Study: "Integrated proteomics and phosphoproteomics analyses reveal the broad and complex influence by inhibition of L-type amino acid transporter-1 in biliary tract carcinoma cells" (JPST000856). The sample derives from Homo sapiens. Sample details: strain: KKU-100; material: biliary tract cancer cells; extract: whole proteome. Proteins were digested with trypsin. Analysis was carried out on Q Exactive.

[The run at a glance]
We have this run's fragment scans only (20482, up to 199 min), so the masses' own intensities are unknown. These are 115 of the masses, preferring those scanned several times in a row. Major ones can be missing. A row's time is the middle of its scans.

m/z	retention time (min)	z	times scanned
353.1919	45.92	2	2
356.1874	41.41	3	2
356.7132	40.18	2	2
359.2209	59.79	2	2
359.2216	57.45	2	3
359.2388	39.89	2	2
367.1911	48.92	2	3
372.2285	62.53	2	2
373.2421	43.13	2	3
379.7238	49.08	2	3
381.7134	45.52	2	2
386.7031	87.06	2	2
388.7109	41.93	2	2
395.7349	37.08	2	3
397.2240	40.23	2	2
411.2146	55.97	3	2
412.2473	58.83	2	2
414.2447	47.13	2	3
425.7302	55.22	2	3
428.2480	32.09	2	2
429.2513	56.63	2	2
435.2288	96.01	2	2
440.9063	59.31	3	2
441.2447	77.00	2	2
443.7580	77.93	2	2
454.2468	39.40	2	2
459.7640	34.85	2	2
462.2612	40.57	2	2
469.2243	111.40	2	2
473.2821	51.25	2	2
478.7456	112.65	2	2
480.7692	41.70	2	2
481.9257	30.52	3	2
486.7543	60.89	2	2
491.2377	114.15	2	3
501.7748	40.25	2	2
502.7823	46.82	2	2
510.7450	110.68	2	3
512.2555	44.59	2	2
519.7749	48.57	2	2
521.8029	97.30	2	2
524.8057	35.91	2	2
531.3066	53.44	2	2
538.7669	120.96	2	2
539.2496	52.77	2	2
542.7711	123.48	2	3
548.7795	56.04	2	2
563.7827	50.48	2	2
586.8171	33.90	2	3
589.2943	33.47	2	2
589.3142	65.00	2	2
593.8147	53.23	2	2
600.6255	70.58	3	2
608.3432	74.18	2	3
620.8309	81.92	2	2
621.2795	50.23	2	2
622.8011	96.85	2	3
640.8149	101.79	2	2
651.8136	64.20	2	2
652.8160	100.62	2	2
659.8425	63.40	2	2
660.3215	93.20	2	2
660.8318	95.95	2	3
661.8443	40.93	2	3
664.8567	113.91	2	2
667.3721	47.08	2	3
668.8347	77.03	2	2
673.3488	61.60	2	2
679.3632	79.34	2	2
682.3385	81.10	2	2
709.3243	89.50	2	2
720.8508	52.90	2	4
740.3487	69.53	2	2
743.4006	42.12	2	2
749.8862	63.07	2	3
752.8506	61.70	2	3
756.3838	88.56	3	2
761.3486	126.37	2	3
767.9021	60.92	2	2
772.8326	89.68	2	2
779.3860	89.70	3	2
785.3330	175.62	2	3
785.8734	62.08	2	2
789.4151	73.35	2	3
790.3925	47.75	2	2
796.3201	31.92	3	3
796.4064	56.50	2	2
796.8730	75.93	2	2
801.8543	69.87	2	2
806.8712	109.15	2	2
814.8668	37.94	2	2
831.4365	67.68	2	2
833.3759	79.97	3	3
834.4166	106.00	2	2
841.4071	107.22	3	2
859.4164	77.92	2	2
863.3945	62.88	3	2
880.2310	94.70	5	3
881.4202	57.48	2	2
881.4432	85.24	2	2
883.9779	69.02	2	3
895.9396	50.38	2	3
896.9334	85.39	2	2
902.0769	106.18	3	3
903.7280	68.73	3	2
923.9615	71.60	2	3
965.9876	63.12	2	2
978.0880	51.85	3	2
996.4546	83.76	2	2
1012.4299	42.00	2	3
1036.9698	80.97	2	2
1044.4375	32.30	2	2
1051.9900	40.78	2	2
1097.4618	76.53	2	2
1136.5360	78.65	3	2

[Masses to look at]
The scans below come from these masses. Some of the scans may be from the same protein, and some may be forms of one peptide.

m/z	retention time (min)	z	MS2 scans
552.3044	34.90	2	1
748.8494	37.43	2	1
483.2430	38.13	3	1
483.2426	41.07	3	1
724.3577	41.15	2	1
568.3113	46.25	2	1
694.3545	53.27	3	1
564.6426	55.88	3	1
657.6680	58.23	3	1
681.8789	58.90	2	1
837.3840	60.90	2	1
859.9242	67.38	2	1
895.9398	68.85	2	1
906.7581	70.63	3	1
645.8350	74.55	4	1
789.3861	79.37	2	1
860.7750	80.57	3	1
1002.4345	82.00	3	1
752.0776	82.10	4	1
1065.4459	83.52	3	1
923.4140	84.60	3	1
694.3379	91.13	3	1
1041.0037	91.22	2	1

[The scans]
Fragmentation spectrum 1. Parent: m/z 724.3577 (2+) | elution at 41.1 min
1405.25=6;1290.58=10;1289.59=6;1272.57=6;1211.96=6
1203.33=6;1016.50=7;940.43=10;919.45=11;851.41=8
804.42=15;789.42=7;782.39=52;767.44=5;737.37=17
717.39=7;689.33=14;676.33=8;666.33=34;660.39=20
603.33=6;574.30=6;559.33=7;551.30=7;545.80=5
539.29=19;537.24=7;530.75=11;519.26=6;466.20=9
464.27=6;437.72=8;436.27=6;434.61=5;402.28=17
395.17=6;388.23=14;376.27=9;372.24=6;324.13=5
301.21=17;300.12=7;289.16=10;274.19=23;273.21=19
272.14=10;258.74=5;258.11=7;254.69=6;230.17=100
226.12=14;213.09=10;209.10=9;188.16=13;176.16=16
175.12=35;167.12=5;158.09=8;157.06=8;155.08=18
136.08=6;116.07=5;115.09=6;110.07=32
Fragment ions:
110.07,imm H
136.08,imm Y
158.09,y1-NH3
175.12,y1
230.17,whole tag
258.11,internal-GEA
273.21,a1
301.21,b1
324.13,internal-N[Deamidated]AH
388.23,y4
395.17,internal-AHGE
436.27,a2
437.72,b6 2+
464.27,b2
530.75,b8 2+
551.30,b3
574.30,y6
666.33,b4
737.37,b5
782.39,y8
Candidates: {"[TMT6plex]-AYSN[Deamidated]AHGEAAAR": "99%"}

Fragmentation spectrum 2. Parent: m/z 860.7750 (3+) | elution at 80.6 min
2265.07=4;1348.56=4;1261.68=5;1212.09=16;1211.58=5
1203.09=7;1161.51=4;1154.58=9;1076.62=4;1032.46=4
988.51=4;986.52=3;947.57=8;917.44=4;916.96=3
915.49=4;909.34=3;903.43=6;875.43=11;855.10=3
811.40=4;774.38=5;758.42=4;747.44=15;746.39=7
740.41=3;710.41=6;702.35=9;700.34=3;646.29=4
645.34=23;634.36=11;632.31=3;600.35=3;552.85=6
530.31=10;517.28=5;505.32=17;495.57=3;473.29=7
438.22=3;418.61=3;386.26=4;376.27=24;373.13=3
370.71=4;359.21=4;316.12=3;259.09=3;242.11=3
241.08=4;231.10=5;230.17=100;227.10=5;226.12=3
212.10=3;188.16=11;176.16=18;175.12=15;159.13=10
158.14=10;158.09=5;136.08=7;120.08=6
Fragment ions:
230.17,whole tag
316.12,internal-EEG
376.27,y1
473.29,b2
505.32,y2
530.31,b3
552.85,y5 2+
634.36,y3
645.34,b4
710.41,y8 2+
746.39,a5
747.44,y4
774.38,b5
855.10,precursor-NH3 3+
875.43,a6
903.43,b6
917.44,b12 2+
1032.46,b7
1161.51,b8
Candidates: {"DK[TMT6plex]GDEEEEGEEK[TMT6plex]LEEK[TMT6plex]": "99%"}

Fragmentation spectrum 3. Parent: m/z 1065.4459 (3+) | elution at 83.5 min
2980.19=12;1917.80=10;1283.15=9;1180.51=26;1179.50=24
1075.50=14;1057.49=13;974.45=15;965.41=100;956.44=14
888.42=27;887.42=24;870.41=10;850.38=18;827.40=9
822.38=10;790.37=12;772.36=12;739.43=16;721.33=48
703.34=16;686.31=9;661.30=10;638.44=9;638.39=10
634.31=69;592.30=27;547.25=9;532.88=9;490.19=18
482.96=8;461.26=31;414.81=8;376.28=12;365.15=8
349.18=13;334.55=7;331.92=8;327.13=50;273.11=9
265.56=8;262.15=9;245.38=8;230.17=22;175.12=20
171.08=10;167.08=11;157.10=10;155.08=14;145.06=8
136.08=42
Fragment ions:
136.08,imm Y
145.06,internal-GS
155.08,internal-PG
175.12,y1
230.17,whole tag
262.15,y2
327.13,internal-PGGD
349.18,y3
461.26,b3
490.19,internal-PGGDY
592.30,b4
634.31,y6
721.33,b5
790.37,y8-H3PO4
822.38,a6
850.38,b6
887.42,y9-H3PO4
888.42,y9-H3PO4 isotope
965.41,b7
974.45,y10-H3PO4
1075.50,y11-H3PO4
1179.50,b9
1180.51,b9 isotope
Candidates: {"[TMT6plex]-SGSMEEDVDTSPGGDYYTSPSS[Phospho]PTSSSR selected as M+2": "99%"}

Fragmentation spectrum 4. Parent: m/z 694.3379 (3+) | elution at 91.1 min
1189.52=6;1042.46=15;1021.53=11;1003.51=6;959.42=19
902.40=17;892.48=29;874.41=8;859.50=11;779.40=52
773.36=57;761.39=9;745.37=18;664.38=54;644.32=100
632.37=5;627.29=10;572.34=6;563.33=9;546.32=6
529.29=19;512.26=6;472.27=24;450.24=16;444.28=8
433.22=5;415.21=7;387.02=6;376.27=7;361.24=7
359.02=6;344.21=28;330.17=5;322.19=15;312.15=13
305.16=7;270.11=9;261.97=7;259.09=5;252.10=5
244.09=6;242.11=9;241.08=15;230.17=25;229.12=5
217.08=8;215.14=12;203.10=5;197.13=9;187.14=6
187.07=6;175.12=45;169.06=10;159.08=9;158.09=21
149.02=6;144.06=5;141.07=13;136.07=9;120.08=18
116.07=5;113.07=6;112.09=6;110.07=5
Fragment ions:
112.09,imm R-NH3
120.08,imm F
141.07,internal-GT-H2O
158.09,y1-NH3
159.08,internal-GT
169.06,internal-EG-H2O
175.12,y1
187.07,internal-EG
187.14,internal-TL-CO
197.13,internal-TL-H2O
215.14,internal-TL
217.08,internal-DT
229.12,internal-ID
230.17,whole tag
241.08,internal-EE-H2O
259.09,internal-EE
305.16,y2-NH3
312.15,internal-IDT-H2O
322.19,y2
330.17,internal-IDT
344.21,b1
433.22,y3-NH3
444.28,a2
450.24,y3
472.27,b2
512.26,b3-NH3
529.29,b3
563.33,y4
627.29,b4-NH3
644.32,b4
664.38,y5
745.37,a5
761.39,y6-H2O
773.36,b5
779.40,y6
874.41,a6
892.48,y7
902.40,b6
959.42,b7
1003.51,y8-H2O
1021.53,y8
1042.46,b8-H2O
1189.52,b9
Candidates: {"[TMT6plex]-NQGDEEGTEIDTLQFR": "99%"}

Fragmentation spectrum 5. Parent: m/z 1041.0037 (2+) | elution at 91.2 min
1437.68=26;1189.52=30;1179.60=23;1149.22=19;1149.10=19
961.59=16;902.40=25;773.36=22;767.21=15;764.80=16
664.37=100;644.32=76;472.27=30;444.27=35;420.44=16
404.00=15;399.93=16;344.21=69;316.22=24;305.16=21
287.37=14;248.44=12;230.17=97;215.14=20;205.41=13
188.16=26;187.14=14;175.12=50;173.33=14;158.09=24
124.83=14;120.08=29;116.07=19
Same neutral mass as scan 4, at another charge and at about the same time. Shared peaks include that scan's b1, b2, b4, b5, b6, b9, y1 and y5.
Fragment ions:
120.08,imm F
158.09,y1-NH3
175.12,y1
187.14,internal-TL-CO
215.14,internal-TL
230.17,whole tag
305.16,y2-NH3
316.22,a1
344.21,b1
444.27,a2
472.27,b2
644.32,b4
664.37,y5
773.36,b5
902.40,b6
1179.60,y10
1189.52,b9
1437.68,y12
Candidates: {"[TMT6plex]-NQGDEEGTEIDTLQFR": "99%"}

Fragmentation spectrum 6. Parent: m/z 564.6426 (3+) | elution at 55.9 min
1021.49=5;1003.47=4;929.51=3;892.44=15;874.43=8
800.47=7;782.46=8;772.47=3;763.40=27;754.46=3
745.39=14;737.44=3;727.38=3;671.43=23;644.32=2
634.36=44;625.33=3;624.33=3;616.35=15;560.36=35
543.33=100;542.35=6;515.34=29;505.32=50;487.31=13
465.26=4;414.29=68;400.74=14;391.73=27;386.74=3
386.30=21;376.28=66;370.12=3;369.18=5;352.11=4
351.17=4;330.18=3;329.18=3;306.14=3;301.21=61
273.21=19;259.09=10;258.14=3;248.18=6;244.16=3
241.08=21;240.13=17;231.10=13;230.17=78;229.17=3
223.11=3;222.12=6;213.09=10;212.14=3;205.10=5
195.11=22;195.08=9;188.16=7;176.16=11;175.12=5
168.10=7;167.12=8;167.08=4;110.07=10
Fragment ions:
167.12,b2-H2O
230.17,whole tag
244.16,y2-H2O 2+
376.28,y1
391.73,b5-H2O 2+
400.74,b5 2+
465.26,b6 2+
487.31,y2-H2O
505.32,y2
616.35,y3-H2O
634.36,y3
671.43,b4
745.39,y4-H2O
763.40,y4
772.47,a5
782.46,b5-H2O
800.47,b5
874.43,y5-H2O
892.44,y5
929.51,b6
1003.47,y6-H2O
1021.49,y6
Candidates: {"ALEK[TMT6plex]EEEEEK[TMT6plex]": "99%"}

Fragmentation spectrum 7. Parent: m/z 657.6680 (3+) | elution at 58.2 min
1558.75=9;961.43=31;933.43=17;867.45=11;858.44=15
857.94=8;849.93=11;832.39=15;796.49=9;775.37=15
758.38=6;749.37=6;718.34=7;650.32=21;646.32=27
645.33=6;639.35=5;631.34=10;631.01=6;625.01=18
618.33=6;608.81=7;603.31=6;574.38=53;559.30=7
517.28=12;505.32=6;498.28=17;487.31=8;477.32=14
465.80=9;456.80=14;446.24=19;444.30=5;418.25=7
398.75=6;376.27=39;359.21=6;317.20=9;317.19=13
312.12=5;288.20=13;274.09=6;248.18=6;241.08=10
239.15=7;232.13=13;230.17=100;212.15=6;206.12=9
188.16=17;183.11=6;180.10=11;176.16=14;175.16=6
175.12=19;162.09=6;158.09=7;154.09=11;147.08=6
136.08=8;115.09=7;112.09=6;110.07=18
Fragment ions:
112.09,imm R-NH3
230.17,whole tag
317.20,b1
376.27,y1
418.25,a2
446.24,b2
456.80,y6-H3PO4 2+
477.32,y2
517.28,b3
574.38,y3
608.81,b9 2+
618.33,a4
625.01,precursor-H3PO4 3+
646.32,b4
650.32,b10-H3PO4 2+
749.37,b12-H3PO4 2+
775.37,b5
832.39,b6
933.43,a7
961.43,b7
Candidates: {"[TMT6plex]-SEAEEGEVRT[Phospho]PTK[TMT6plex]": "99%"}

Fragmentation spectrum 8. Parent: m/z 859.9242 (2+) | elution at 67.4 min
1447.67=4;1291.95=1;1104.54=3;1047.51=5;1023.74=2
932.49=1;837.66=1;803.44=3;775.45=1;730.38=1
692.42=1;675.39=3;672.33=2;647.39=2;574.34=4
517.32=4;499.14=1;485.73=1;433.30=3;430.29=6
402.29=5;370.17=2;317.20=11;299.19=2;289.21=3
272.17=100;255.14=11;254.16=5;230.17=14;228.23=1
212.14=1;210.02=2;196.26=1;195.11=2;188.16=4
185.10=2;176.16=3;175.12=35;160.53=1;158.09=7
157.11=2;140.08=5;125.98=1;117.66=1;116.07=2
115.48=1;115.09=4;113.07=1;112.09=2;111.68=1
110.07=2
Fragment ions: nothing assigned
Candidates: unidentified

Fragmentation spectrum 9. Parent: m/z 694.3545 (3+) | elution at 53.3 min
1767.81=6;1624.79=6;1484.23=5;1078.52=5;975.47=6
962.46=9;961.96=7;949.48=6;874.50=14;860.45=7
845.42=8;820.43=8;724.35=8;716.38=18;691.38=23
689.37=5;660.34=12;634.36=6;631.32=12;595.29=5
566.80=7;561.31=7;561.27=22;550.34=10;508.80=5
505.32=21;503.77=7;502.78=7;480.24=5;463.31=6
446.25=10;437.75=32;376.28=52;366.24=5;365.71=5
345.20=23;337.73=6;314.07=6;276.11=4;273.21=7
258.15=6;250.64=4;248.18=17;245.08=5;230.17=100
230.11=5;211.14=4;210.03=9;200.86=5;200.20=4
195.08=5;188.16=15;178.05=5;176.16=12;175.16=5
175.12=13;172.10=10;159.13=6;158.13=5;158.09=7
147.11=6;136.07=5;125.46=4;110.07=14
Relative to scan 2, the neutral mass is about 499.26 Da lighter. Shared peaks include that scan's y1, y2 and y3.
Fragment ions:
230.17,whole tag
345.20,b1
376.28,y1
437.75,b4 2+
505.32,y2
566.80,b6 2+
631.32,b7 2+
634.36,y3
691.38,y4
724.35,b9 2+
820.43,y5
874.50,b4
1078.52,y7
Candidates: {"[TMT6plex]-DK[TMT6plex]GDEEEEGEEK[TMT6plex]": "99%"}

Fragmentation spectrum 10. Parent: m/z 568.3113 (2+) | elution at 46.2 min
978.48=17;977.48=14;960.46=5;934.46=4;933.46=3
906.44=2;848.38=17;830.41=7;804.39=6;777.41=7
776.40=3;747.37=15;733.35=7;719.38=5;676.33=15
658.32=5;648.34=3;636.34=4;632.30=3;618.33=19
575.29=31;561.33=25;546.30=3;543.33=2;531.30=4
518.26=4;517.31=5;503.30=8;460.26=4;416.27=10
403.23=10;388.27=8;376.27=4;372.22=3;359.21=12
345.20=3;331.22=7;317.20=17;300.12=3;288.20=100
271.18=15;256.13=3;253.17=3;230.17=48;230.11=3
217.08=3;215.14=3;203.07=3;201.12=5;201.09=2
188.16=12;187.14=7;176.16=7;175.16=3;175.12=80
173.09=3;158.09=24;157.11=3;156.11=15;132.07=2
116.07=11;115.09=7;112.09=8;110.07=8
Fragment ions:
112.09,imm R-NH3
157.11,y1-H2O
158.09,y1-NH3
173.09,internal-TA
175.12,y1
187.14,internal-TL-CO
215.14,internal-TL
217.08,internal-TD
230.17,whole tag
271.18,y2-NH3
288.20,y2
331.22,a1
359.21,b1
372.22,y3-NH3
460.26,b2
543.33,y5-H2O
561.33,y5
575.29,b3
648.34,a4
658.32,b4-H2O
676.33,b4
719.38,a5
747.37,b5
777.41,y7
830.41,b6-H2O
Candidates: {"[TMT6plex]-ETDTATLR": "99%"}

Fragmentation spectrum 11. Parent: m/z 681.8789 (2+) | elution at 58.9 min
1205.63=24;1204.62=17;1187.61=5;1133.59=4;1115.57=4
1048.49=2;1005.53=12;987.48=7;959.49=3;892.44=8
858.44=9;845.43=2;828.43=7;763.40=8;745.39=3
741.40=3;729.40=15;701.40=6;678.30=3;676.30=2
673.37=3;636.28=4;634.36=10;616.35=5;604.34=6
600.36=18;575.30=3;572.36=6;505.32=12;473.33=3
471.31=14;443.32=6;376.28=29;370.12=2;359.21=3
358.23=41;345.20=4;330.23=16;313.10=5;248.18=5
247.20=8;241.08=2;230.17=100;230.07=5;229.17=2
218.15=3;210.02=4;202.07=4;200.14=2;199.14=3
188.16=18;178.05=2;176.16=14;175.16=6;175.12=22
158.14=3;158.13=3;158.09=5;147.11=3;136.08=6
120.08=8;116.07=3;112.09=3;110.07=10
Fragment ions:
230.17,whole tag
330.23,a1
358.23,b1
376.28,y1
443.32,a2
471.31,b2
505.32,y2
572.36,a3
600.36,b3
616.35,y3-H2O
634.36,y3
673.37,precursor-NH3 2+
701.40,a4
729.40,b4
745.39,y4-H2O
763.40,y4
858.44,b5
892.44,y5
959.49,a6
987.48,b6
1005.53,y6
Candidates: {"[TMT6plex]-QLEEEEK[TMT6plex]": "99%"}

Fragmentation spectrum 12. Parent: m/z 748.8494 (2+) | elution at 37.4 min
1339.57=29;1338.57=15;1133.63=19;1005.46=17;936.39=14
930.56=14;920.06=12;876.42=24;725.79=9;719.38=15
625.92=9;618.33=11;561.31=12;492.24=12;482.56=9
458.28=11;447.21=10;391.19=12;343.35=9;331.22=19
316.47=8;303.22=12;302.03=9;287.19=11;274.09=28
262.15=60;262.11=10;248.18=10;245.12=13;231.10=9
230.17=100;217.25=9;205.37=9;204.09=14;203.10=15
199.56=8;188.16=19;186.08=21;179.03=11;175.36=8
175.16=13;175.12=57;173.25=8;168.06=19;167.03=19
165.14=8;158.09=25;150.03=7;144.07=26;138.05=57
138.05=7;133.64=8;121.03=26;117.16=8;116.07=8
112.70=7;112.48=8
Fragment ions:
158.09,y1-NH3
175.12,y1
230.17,whole tag
245.12,y2-NH3
262.15,y2
303.22,a1
331.22,b1
391.19,y3
492.24,y4
561.31,b3
618.33,b4
876.42,b6
936.39,y8
1005.46,b7
Candidates: {"[TMT6plex]-TTEGEEETESR": "99%"}

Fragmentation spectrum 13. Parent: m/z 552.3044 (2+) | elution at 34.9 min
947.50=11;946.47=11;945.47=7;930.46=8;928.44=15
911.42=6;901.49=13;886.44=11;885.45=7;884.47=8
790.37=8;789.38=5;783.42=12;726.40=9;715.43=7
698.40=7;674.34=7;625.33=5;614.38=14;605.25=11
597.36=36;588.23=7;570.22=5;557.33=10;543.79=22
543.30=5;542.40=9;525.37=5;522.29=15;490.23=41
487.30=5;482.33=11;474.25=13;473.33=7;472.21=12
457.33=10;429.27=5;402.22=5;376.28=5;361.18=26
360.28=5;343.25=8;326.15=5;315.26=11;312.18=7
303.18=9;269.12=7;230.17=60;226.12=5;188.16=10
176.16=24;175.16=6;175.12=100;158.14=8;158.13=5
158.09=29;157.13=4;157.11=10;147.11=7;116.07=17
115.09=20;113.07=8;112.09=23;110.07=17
Fragment ions:
112.09,imm R-NH3
157.11,y1-H2O
158.09,y1-NH3
175.12,y1
230.17,whole tag
315.26,a1
343.25,b1
361.18,y3
472.21,y4-H2O
482.33,b2-NH3
490.23,y4
543.30,precursor-H2O 2+
543.79,precursor-NH3 2+
588.23,y5-NH3
597.36,b3-NH3
605.25,y5
614.38,b3
726.40,b4-NH3
783.42,b5-NH3
Candidates: {"[TMT6plex]-LRDEGER": "95%"}

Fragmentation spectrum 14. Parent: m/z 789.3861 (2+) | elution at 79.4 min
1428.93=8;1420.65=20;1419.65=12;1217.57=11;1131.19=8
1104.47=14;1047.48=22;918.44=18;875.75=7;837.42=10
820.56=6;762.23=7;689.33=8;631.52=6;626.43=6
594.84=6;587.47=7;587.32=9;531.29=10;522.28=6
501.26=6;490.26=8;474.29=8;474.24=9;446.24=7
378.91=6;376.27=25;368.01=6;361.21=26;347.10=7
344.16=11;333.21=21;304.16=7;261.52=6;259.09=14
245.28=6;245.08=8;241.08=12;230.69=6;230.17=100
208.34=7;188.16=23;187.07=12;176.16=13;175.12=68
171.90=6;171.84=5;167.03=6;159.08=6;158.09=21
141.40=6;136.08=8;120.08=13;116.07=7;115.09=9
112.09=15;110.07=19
Fragment ions:
112.09,imm R-NH3
158.09,y1-NH3
175.12,y1
230.17,whole tag
304.16,y2
333.21,a1
344.16,y3-NH3
361.21,b1
474.29,b2
531.29,y5
918.44,b6
1047.48,b7
1104.47,y10
Candidates: {"[TMT6plex]-MLGEEEEAVGER": "99%"}

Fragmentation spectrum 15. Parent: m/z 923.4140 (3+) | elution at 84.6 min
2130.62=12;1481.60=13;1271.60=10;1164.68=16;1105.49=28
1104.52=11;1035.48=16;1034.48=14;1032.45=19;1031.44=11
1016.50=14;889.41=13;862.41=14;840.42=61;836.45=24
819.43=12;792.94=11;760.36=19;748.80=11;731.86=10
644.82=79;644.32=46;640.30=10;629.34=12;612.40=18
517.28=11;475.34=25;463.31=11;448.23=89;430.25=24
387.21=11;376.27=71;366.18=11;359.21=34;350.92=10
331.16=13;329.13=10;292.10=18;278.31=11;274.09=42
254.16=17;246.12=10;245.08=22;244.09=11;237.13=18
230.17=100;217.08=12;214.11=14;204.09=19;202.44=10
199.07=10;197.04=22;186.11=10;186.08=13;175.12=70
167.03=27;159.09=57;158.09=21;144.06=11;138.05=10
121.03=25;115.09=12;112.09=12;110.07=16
Fragment ions:
112.09,imm R-NH3
158.09,y1-NH3
159.09,imm W
175.12,y1
230.17,whole tag
359.21,b1
430.25,b2
448.23,y3
517.28,b3
644.32,y10 2+
644.82,y10 2+ isotope
760.36,b5
889.41,b6
1034.48,y8
1035.48,y8 isotope
1105.49,b8
Candidates: {"[TMT6plex]-EASENETDMEDPREIQTDSWR selected as M+1": "95%"}

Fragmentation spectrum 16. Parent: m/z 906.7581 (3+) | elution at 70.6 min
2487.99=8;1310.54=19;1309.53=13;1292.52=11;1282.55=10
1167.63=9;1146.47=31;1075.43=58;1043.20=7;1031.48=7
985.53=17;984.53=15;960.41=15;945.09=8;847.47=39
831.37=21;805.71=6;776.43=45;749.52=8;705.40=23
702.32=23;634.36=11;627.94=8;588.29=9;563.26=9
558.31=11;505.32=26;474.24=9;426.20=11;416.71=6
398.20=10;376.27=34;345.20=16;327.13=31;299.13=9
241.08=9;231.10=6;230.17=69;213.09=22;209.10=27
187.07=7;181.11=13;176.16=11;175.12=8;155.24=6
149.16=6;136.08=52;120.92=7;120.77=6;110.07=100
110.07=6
Fragment ions:
110.07,imm H
136.08,imm Y
181.11,internal-HA-CO
187.07,internal-DA
209.10,internal-HA
213.09,internal-PD
230.17,whole tag
327.13,internal-PDN
345.20,b1
376.27,y1
426.20,internal-PDNV
474.24,b2
505.32,y2
563.26,internal-PDNVH
588.29,b3
634.36,y3
702.32,b4
705.40,y4
776.43,y5
831.37,b5
847.47,y6
960.41,b6
984.53,y7
985.53,y7 isotope
1075.43,b7
1146.47,b8
1309.53,b9
1310.54,b9 isotope
Candidates: {"[TMT6plex]-DENNEEDAYPDNVHAAAEEK[TMT6plex]": "99%"}

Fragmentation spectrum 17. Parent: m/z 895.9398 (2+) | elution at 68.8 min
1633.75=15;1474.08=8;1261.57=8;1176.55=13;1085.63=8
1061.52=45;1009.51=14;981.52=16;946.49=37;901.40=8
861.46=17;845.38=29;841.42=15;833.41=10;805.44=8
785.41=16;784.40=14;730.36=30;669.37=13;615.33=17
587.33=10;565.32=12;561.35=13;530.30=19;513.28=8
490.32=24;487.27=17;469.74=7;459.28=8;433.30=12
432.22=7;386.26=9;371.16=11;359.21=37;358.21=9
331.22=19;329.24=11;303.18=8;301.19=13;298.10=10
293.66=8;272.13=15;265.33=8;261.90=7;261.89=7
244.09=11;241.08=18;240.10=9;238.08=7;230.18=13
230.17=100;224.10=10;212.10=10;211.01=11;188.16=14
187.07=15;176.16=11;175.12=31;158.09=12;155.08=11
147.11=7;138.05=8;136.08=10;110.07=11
Fragment ions:
158.09,y1-NH3
175.12,y1
230.17,whole tag
272.13,y2-NH3
331.22,a1
359.21,b1
459.28,a2
487.27,b2
513.28,y4-NH3
530.30,y4
587.33,a3
615.33,b3
730.36,b4
833.41,y7
845.38,b5
946.49,y8
1061.52,y9
1176.55,y10
1261.57,b9
Candidates: {"[TMT6plex]-EQQN[Deamidated]DISSELQNR": "99%"}

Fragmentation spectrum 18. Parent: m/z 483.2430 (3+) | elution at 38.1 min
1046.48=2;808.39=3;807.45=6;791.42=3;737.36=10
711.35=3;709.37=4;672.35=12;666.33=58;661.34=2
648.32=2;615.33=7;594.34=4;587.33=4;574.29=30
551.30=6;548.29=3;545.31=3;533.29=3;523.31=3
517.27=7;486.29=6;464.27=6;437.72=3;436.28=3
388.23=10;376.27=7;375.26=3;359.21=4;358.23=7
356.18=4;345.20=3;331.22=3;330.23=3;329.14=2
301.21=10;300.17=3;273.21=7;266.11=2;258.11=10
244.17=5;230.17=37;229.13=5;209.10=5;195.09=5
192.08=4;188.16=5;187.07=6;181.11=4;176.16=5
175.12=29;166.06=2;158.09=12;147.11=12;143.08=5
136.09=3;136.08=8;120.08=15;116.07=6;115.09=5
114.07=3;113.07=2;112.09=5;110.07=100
Same neutral mass as scan 1, at another charge, but 3 min earlier. The peaks in common include scan 1's b2, b3, b4, b5, b6 2+, y1, y4 and y6.
Fragment ions:
110.07,imm H
112.09,imm R-NH3
115.09,internal-AA-CO
136.08,imm Y
143.08,internal-AA
158.09,y1-NH3
175.12,y1
181.11,internal-AH-CO
187.07,internal-N[Deamidated]A
195.09,internal-HG
209.10,internal-AH
229.13,y2-NH3
230.17,whole tag
258.11,internal-GEA
273.21,a1
300.17,y3-NH3
301.21,b1
329.14,internal-GEAA
356.18,y7 2+
388.23,y4
436.28,a2
437.72,b6 2+
464.27,b2
517.27,y5
523.31,a3
533.29,b3-H2O
551.30,b3
574.29,y6
648.32,b4-H2O
666.33,b4
709.37,a5
711.35,y7
737.36,b5
Candidates: {"[TMT6plex]-AYSN[Deamidated]AHGEAAAR": "99%"}

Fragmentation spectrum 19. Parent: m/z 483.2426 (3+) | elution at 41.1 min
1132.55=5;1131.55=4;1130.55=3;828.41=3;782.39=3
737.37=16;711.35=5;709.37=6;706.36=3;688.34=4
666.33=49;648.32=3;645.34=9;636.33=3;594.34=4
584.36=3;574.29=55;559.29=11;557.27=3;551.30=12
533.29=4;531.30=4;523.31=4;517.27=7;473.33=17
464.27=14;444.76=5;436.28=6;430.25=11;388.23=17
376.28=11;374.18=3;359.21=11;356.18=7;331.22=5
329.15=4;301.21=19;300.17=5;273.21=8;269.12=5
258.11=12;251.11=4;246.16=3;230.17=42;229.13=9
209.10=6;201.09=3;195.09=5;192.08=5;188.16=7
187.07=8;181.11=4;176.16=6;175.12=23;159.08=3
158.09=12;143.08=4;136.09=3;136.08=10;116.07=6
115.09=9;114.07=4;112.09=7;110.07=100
The same precursor as scan 18, but 3 min later. Shared peaks include that scan's b4, b5, y1, y4, y5, y6, y7 and y7 2+.
Fragment ions:
110.07,imm H
112.09,imm R-NH3
115.09,internal-AA-CO
136.08,imm Y
143.08,internal-AA
158.09,y1-NH3
159.08,internal-N[Deamidated]A-CO
175.12,y1
181.11,internal-AH-CO
187.07,internal-N[Deamidated]A
195.09,internal-HG
201.09,internal-EA
209.10,internal-AH
229.13,y2-NH3
230.17,whole tag
246.16,y2
258.11,internal-GEA
273.21,a1
300.17,y3-NH3
301.21,b1
329.15,internal-GEAA
356.18,y7 2+
388.23,y4
436.28,a2
464.27,b2
517.27,y5
523.31,a3
533.29,b3-H2O
551.30,b3
557.27,y6-NH3
574.29,y6
648.32,b4-H2O
666.33,b4
709.37,a5
711.35,y7
737.37,b5
782.39,y8
Candidates: {"[TMT6plex]-AYSN[Deamidated]AHGEAAAR": "99%"}

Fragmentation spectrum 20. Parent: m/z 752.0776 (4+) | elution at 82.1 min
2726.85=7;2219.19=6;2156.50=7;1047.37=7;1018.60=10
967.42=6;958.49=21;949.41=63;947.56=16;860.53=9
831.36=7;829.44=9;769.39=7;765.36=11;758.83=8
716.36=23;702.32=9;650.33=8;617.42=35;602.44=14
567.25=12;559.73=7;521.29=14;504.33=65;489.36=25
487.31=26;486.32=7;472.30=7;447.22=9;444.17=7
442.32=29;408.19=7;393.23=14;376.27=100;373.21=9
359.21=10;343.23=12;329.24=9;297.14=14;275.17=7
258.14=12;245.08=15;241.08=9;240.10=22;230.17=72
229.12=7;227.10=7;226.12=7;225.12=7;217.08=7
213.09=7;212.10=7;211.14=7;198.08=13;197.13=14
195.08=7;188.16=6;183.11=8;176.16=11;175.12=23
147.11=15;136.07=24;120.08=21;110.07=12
Fragment ions:
136.07,imm Y
230.17,whole tag
376.27,y1
393.23,b1
486.32,y2-H2O
487.31,y2-NH3
504.33,y2
521.29,b2
617.42,y3
650.33,b3
765.36,b4
949.41,b6-H3PO4
1047.37,b6
Candidates: {"[TMT6plex]-YQEDS[Phospho]DPERS[Phospho]DYEEQQLQK[TMT6plex]": "45%", "[TMT6plex]-YQEDS[Phospho]DPERSDY[Phospho]EEQQLQK[TMT6plex]": "25%", "[TMT6plex]-YQEDSDPERS[Phospho]DY[Phospho]EEQQLQK[TMT6plex]": "20%"}
These differ only in where the modification sits.

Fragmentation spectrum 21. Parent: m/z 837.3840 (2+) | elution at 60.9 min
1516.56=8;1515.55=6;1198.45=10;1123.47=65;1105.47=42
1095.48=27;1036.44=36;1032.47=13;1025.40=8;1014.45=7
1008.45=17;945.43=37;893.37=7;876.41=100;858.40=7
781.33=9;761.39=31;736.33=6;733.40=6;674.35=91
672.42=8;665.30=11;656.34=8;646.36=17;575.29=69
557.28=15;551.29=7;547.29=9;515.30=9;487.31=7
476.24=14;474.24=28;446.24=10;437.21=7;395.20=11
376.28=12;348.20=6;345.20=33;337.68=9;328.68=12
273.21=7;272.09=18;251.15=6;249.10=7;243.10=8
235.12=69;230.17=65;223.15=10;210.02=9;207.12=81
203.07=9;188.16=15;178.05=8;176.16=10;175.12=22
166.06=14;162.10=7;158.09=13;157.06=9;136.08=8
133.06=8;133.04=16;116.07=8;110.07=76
Fragment ions:
110.07,imm H
133.04,imm C(cam)
133.06,y1
203.07,internal-SD
207.12,internal-PH-CO
223.15,internal-HI-CO
230.17,whole tag
235.12,internal-PH
251.15,internal-HI
345.20,b1
348.20,internal-PHI
437.21,y4-NH3
446.24,a2
474.24,b2
547.29,a3
551.29,y5
557.28,b3-H2O
575.29,b3
646.36,a4
656.34,b4-H2O
674.35,b4
761.39,b5
781.33,y7-NH3
858.40,b6-H2O
876.41,b6
1008.45,a7
1036.44,b7
1095.48,a8
1105.47,b8-H2O
1123.47,b8
Candidates: {"[TMT6plex]-DETVSDC[Carbamidomethyl]SPHIAN": "99%"}

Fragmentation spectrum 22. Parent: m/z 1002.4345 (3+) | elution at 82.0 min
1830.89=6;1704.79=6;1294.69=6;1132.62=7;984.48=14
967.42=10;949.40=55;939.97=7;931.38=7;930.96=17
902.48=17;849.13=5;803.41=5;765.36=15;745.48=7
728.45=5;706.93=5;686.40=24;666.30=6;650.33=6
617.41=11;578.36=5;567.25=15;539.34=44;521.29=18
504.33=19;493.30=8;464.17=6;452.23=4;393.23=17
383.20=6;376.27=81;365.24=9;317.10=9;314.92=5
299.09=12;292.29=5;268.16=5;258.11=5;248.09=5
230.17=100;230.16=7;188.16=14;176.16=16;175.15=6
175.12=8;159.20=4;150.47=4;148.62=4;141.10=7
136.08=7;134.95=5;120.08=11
Fragment ions:
136.08,imm Y
230.17,whole tag
258.11,internal-QE
365.24,a1
376.27,y1
383.20,internal-PER
393.23,b1
493.30,a2
504.33,y2
521.29,b2
617.41,y3
650.33,b3
666.30,b9-H3PO4 2+
745.48,y4
765.36,b4
930.96,y13-H3PO4 2+
949.40,b6-H3PO4
1294.69,y8
Candidates: {"[TMT6plex]-YQEDS[Phospho]DPERS[Phospho]DYEEQQLQK[TMT6plex]": "95%"}

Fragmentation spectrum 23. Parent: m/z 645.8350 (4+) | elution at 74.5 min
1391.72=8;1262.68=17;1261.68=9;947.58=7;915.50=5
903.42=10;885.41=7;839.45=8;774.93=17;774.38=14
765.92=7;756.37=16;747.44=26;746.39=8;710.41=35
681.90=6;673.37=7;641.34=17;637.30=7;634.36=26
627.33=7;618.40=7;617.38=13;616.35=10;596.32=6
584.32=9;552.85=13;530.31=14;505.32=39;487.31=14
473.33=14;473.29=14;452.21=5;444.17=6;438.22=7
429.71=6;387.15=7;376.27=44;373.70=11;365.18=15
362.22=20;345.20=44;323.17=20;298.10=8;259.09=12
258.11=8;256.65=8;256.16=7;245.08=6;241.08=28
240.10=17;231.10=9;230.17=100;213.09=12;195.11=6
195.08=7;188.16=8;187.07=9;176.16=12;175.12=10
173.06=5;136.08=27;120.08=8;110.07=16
The same neutral mass as scan 2, at another charge, but 6 min earlier. Shared peaks include that scan's b5, b6, y1, y2, y3, y4, y5 2+ and y8 2+.
Fragment ions:
173.06,internal-GD
187.07,internal-EG
230.17,whole tag
231.10,internal-EE-CO
241.08,internal-EE-H2O
245.08,internal-DE
256.65,b3-H2O 2+
259.09,internal-EE
323.17,b4 2+
376.27,y1
452.21,b6 2+
473.29,b2
487.31,y2-H2O
505.32,y2
530.31,b3
552.85,y5 2+
616.35,y3-H2O
617.38,y6 2+
627.33,b4-H2O
634.36,y3
673.37,internal-GEEK[TMT6plex]
681.90,y7 2+
710.41,y8 2+
746.39,a5
747.44,y4
756.37,b5-H2O
765.92,y9-H2O 2+
774.38,b5
774.93,y9 2+
839.45,y10 2+
885.41,b6-H2O
903.42,b6
Candidates: {"DK[TMT6plex]GDEEEEGEEK[TMT6plex]LEEK[TMT6plex]": "99%"}

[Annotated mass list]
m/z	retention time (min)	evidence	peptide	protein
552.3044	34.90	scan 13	[TMT6plex]-LRDEGER	SYNE2
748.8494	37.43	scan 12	[TMT6plex]-TTEGEEETESR	SYNE2
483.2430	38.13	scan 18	[TMT6plex]-AYSN[Deamidated]AHGEAAAR	SYNE2
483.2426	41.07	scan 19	[TMT6plex]-AYSN[Deamidated]AHGEAAAR	SYNE2
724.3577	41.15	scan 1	[TMT6plex]-AYSN[Deamidated]AHGEAAAR	SYNE2
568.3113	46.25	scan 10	[TMT6plex]-ETDTATLR	SYNE2
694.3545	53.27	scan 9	[TMT6plex]-DK[TMT6plex]GDEEEEGEEK[TMT6plex]	CANX
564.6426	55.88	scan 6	ALEK[TMT6plex]EEEEEK[TMT6plex]	PRPF40A
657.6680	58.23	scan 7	[TMT6plex]-SEAEEGEVRT[Phospho]PTK[TMT6plex]	EPB41L1
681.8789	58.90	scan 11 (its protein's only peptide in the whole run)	[TMT6plex]-QLEEEEK[TMT6plex]	MPHOSPH6 (or a close relative) (rests on one peptide)
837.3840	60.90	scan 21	[TMT6plex]-DETVSDC[Carbamidomethyl]SPHIAN	CAPZB (or a close relative)
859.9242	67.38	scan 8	unlabelled	-
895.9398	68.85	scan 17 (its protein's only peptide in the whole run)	[TMT6plex]-EQQN[Deamidated]DISSELQNR	ZFYVE16 (rests on one peptide)
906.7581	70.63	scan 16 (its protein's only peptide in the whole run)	[TMT6plex]-DENNEEDAYPDNVHAAAEEK[TMT6plex]	SLC7A2 (rests on one peptide)
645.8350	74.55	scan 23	DK[TMT6plex]GDEEEEGEEK[TMT6plex]LEEK[TMT6plex]	CANX
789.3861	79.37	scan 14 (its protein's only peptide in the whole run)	[TMT6plex]-MLGEEEEAVGER	TAOK2 (rests on one peptide)
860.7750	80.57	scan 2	DK[TMT6plex]GDEEEEGEEK[TMT6plex]LEEK[TMT6plex]	CANX
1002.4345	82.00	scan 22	[TMT6plex]-YQEDS[Phospho]DPERS[Phospho]DYEEQQLQK[TMT6plex]	ALKBH5
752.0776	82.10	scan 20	[TMT6plex]-YQEDS[Phospho]DPERS[Phospho]DYEEQQLQK[TMT6plex] (site uncertain)	ALKBH5
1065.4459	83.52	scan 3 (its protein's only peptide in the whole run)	[TMT6plex]-SGSMEEDVDTSPGGDYYTSPSS[Phospho]PTSSSR selected as M+2	NFIC (rests on one peptide)
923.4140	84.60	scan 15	[TMT6plex]-EASENETDMEDPREIQTDSWR selected as M+1	SYNE2
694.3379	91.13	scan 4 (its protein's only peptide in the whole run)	[TMT6plex]-NQGDEEGTEIDTLQFR	POLR1C (rests on one peptide)
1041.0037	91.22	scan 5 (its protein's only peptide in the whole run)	[TMT6plex]-NQGDEEGTEIDTLQFR	POLR1C (rests on one peptide)

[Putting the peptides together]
- Scans 1, 10, 12, 13, 15, 18 and 19: 5 peptides of Nesprin-2 (SYNE2, Q8WXH0). These scans cover residues 4692-4698, 5020-5027, 5389-5400, 6359-6379 and 6807-6817 of its 6885 residues.
- Scans 2, 9 and 23: 2 peptides of Calnexin (CANX, P27824). These scans cover residues 536-551 of its 592 residues.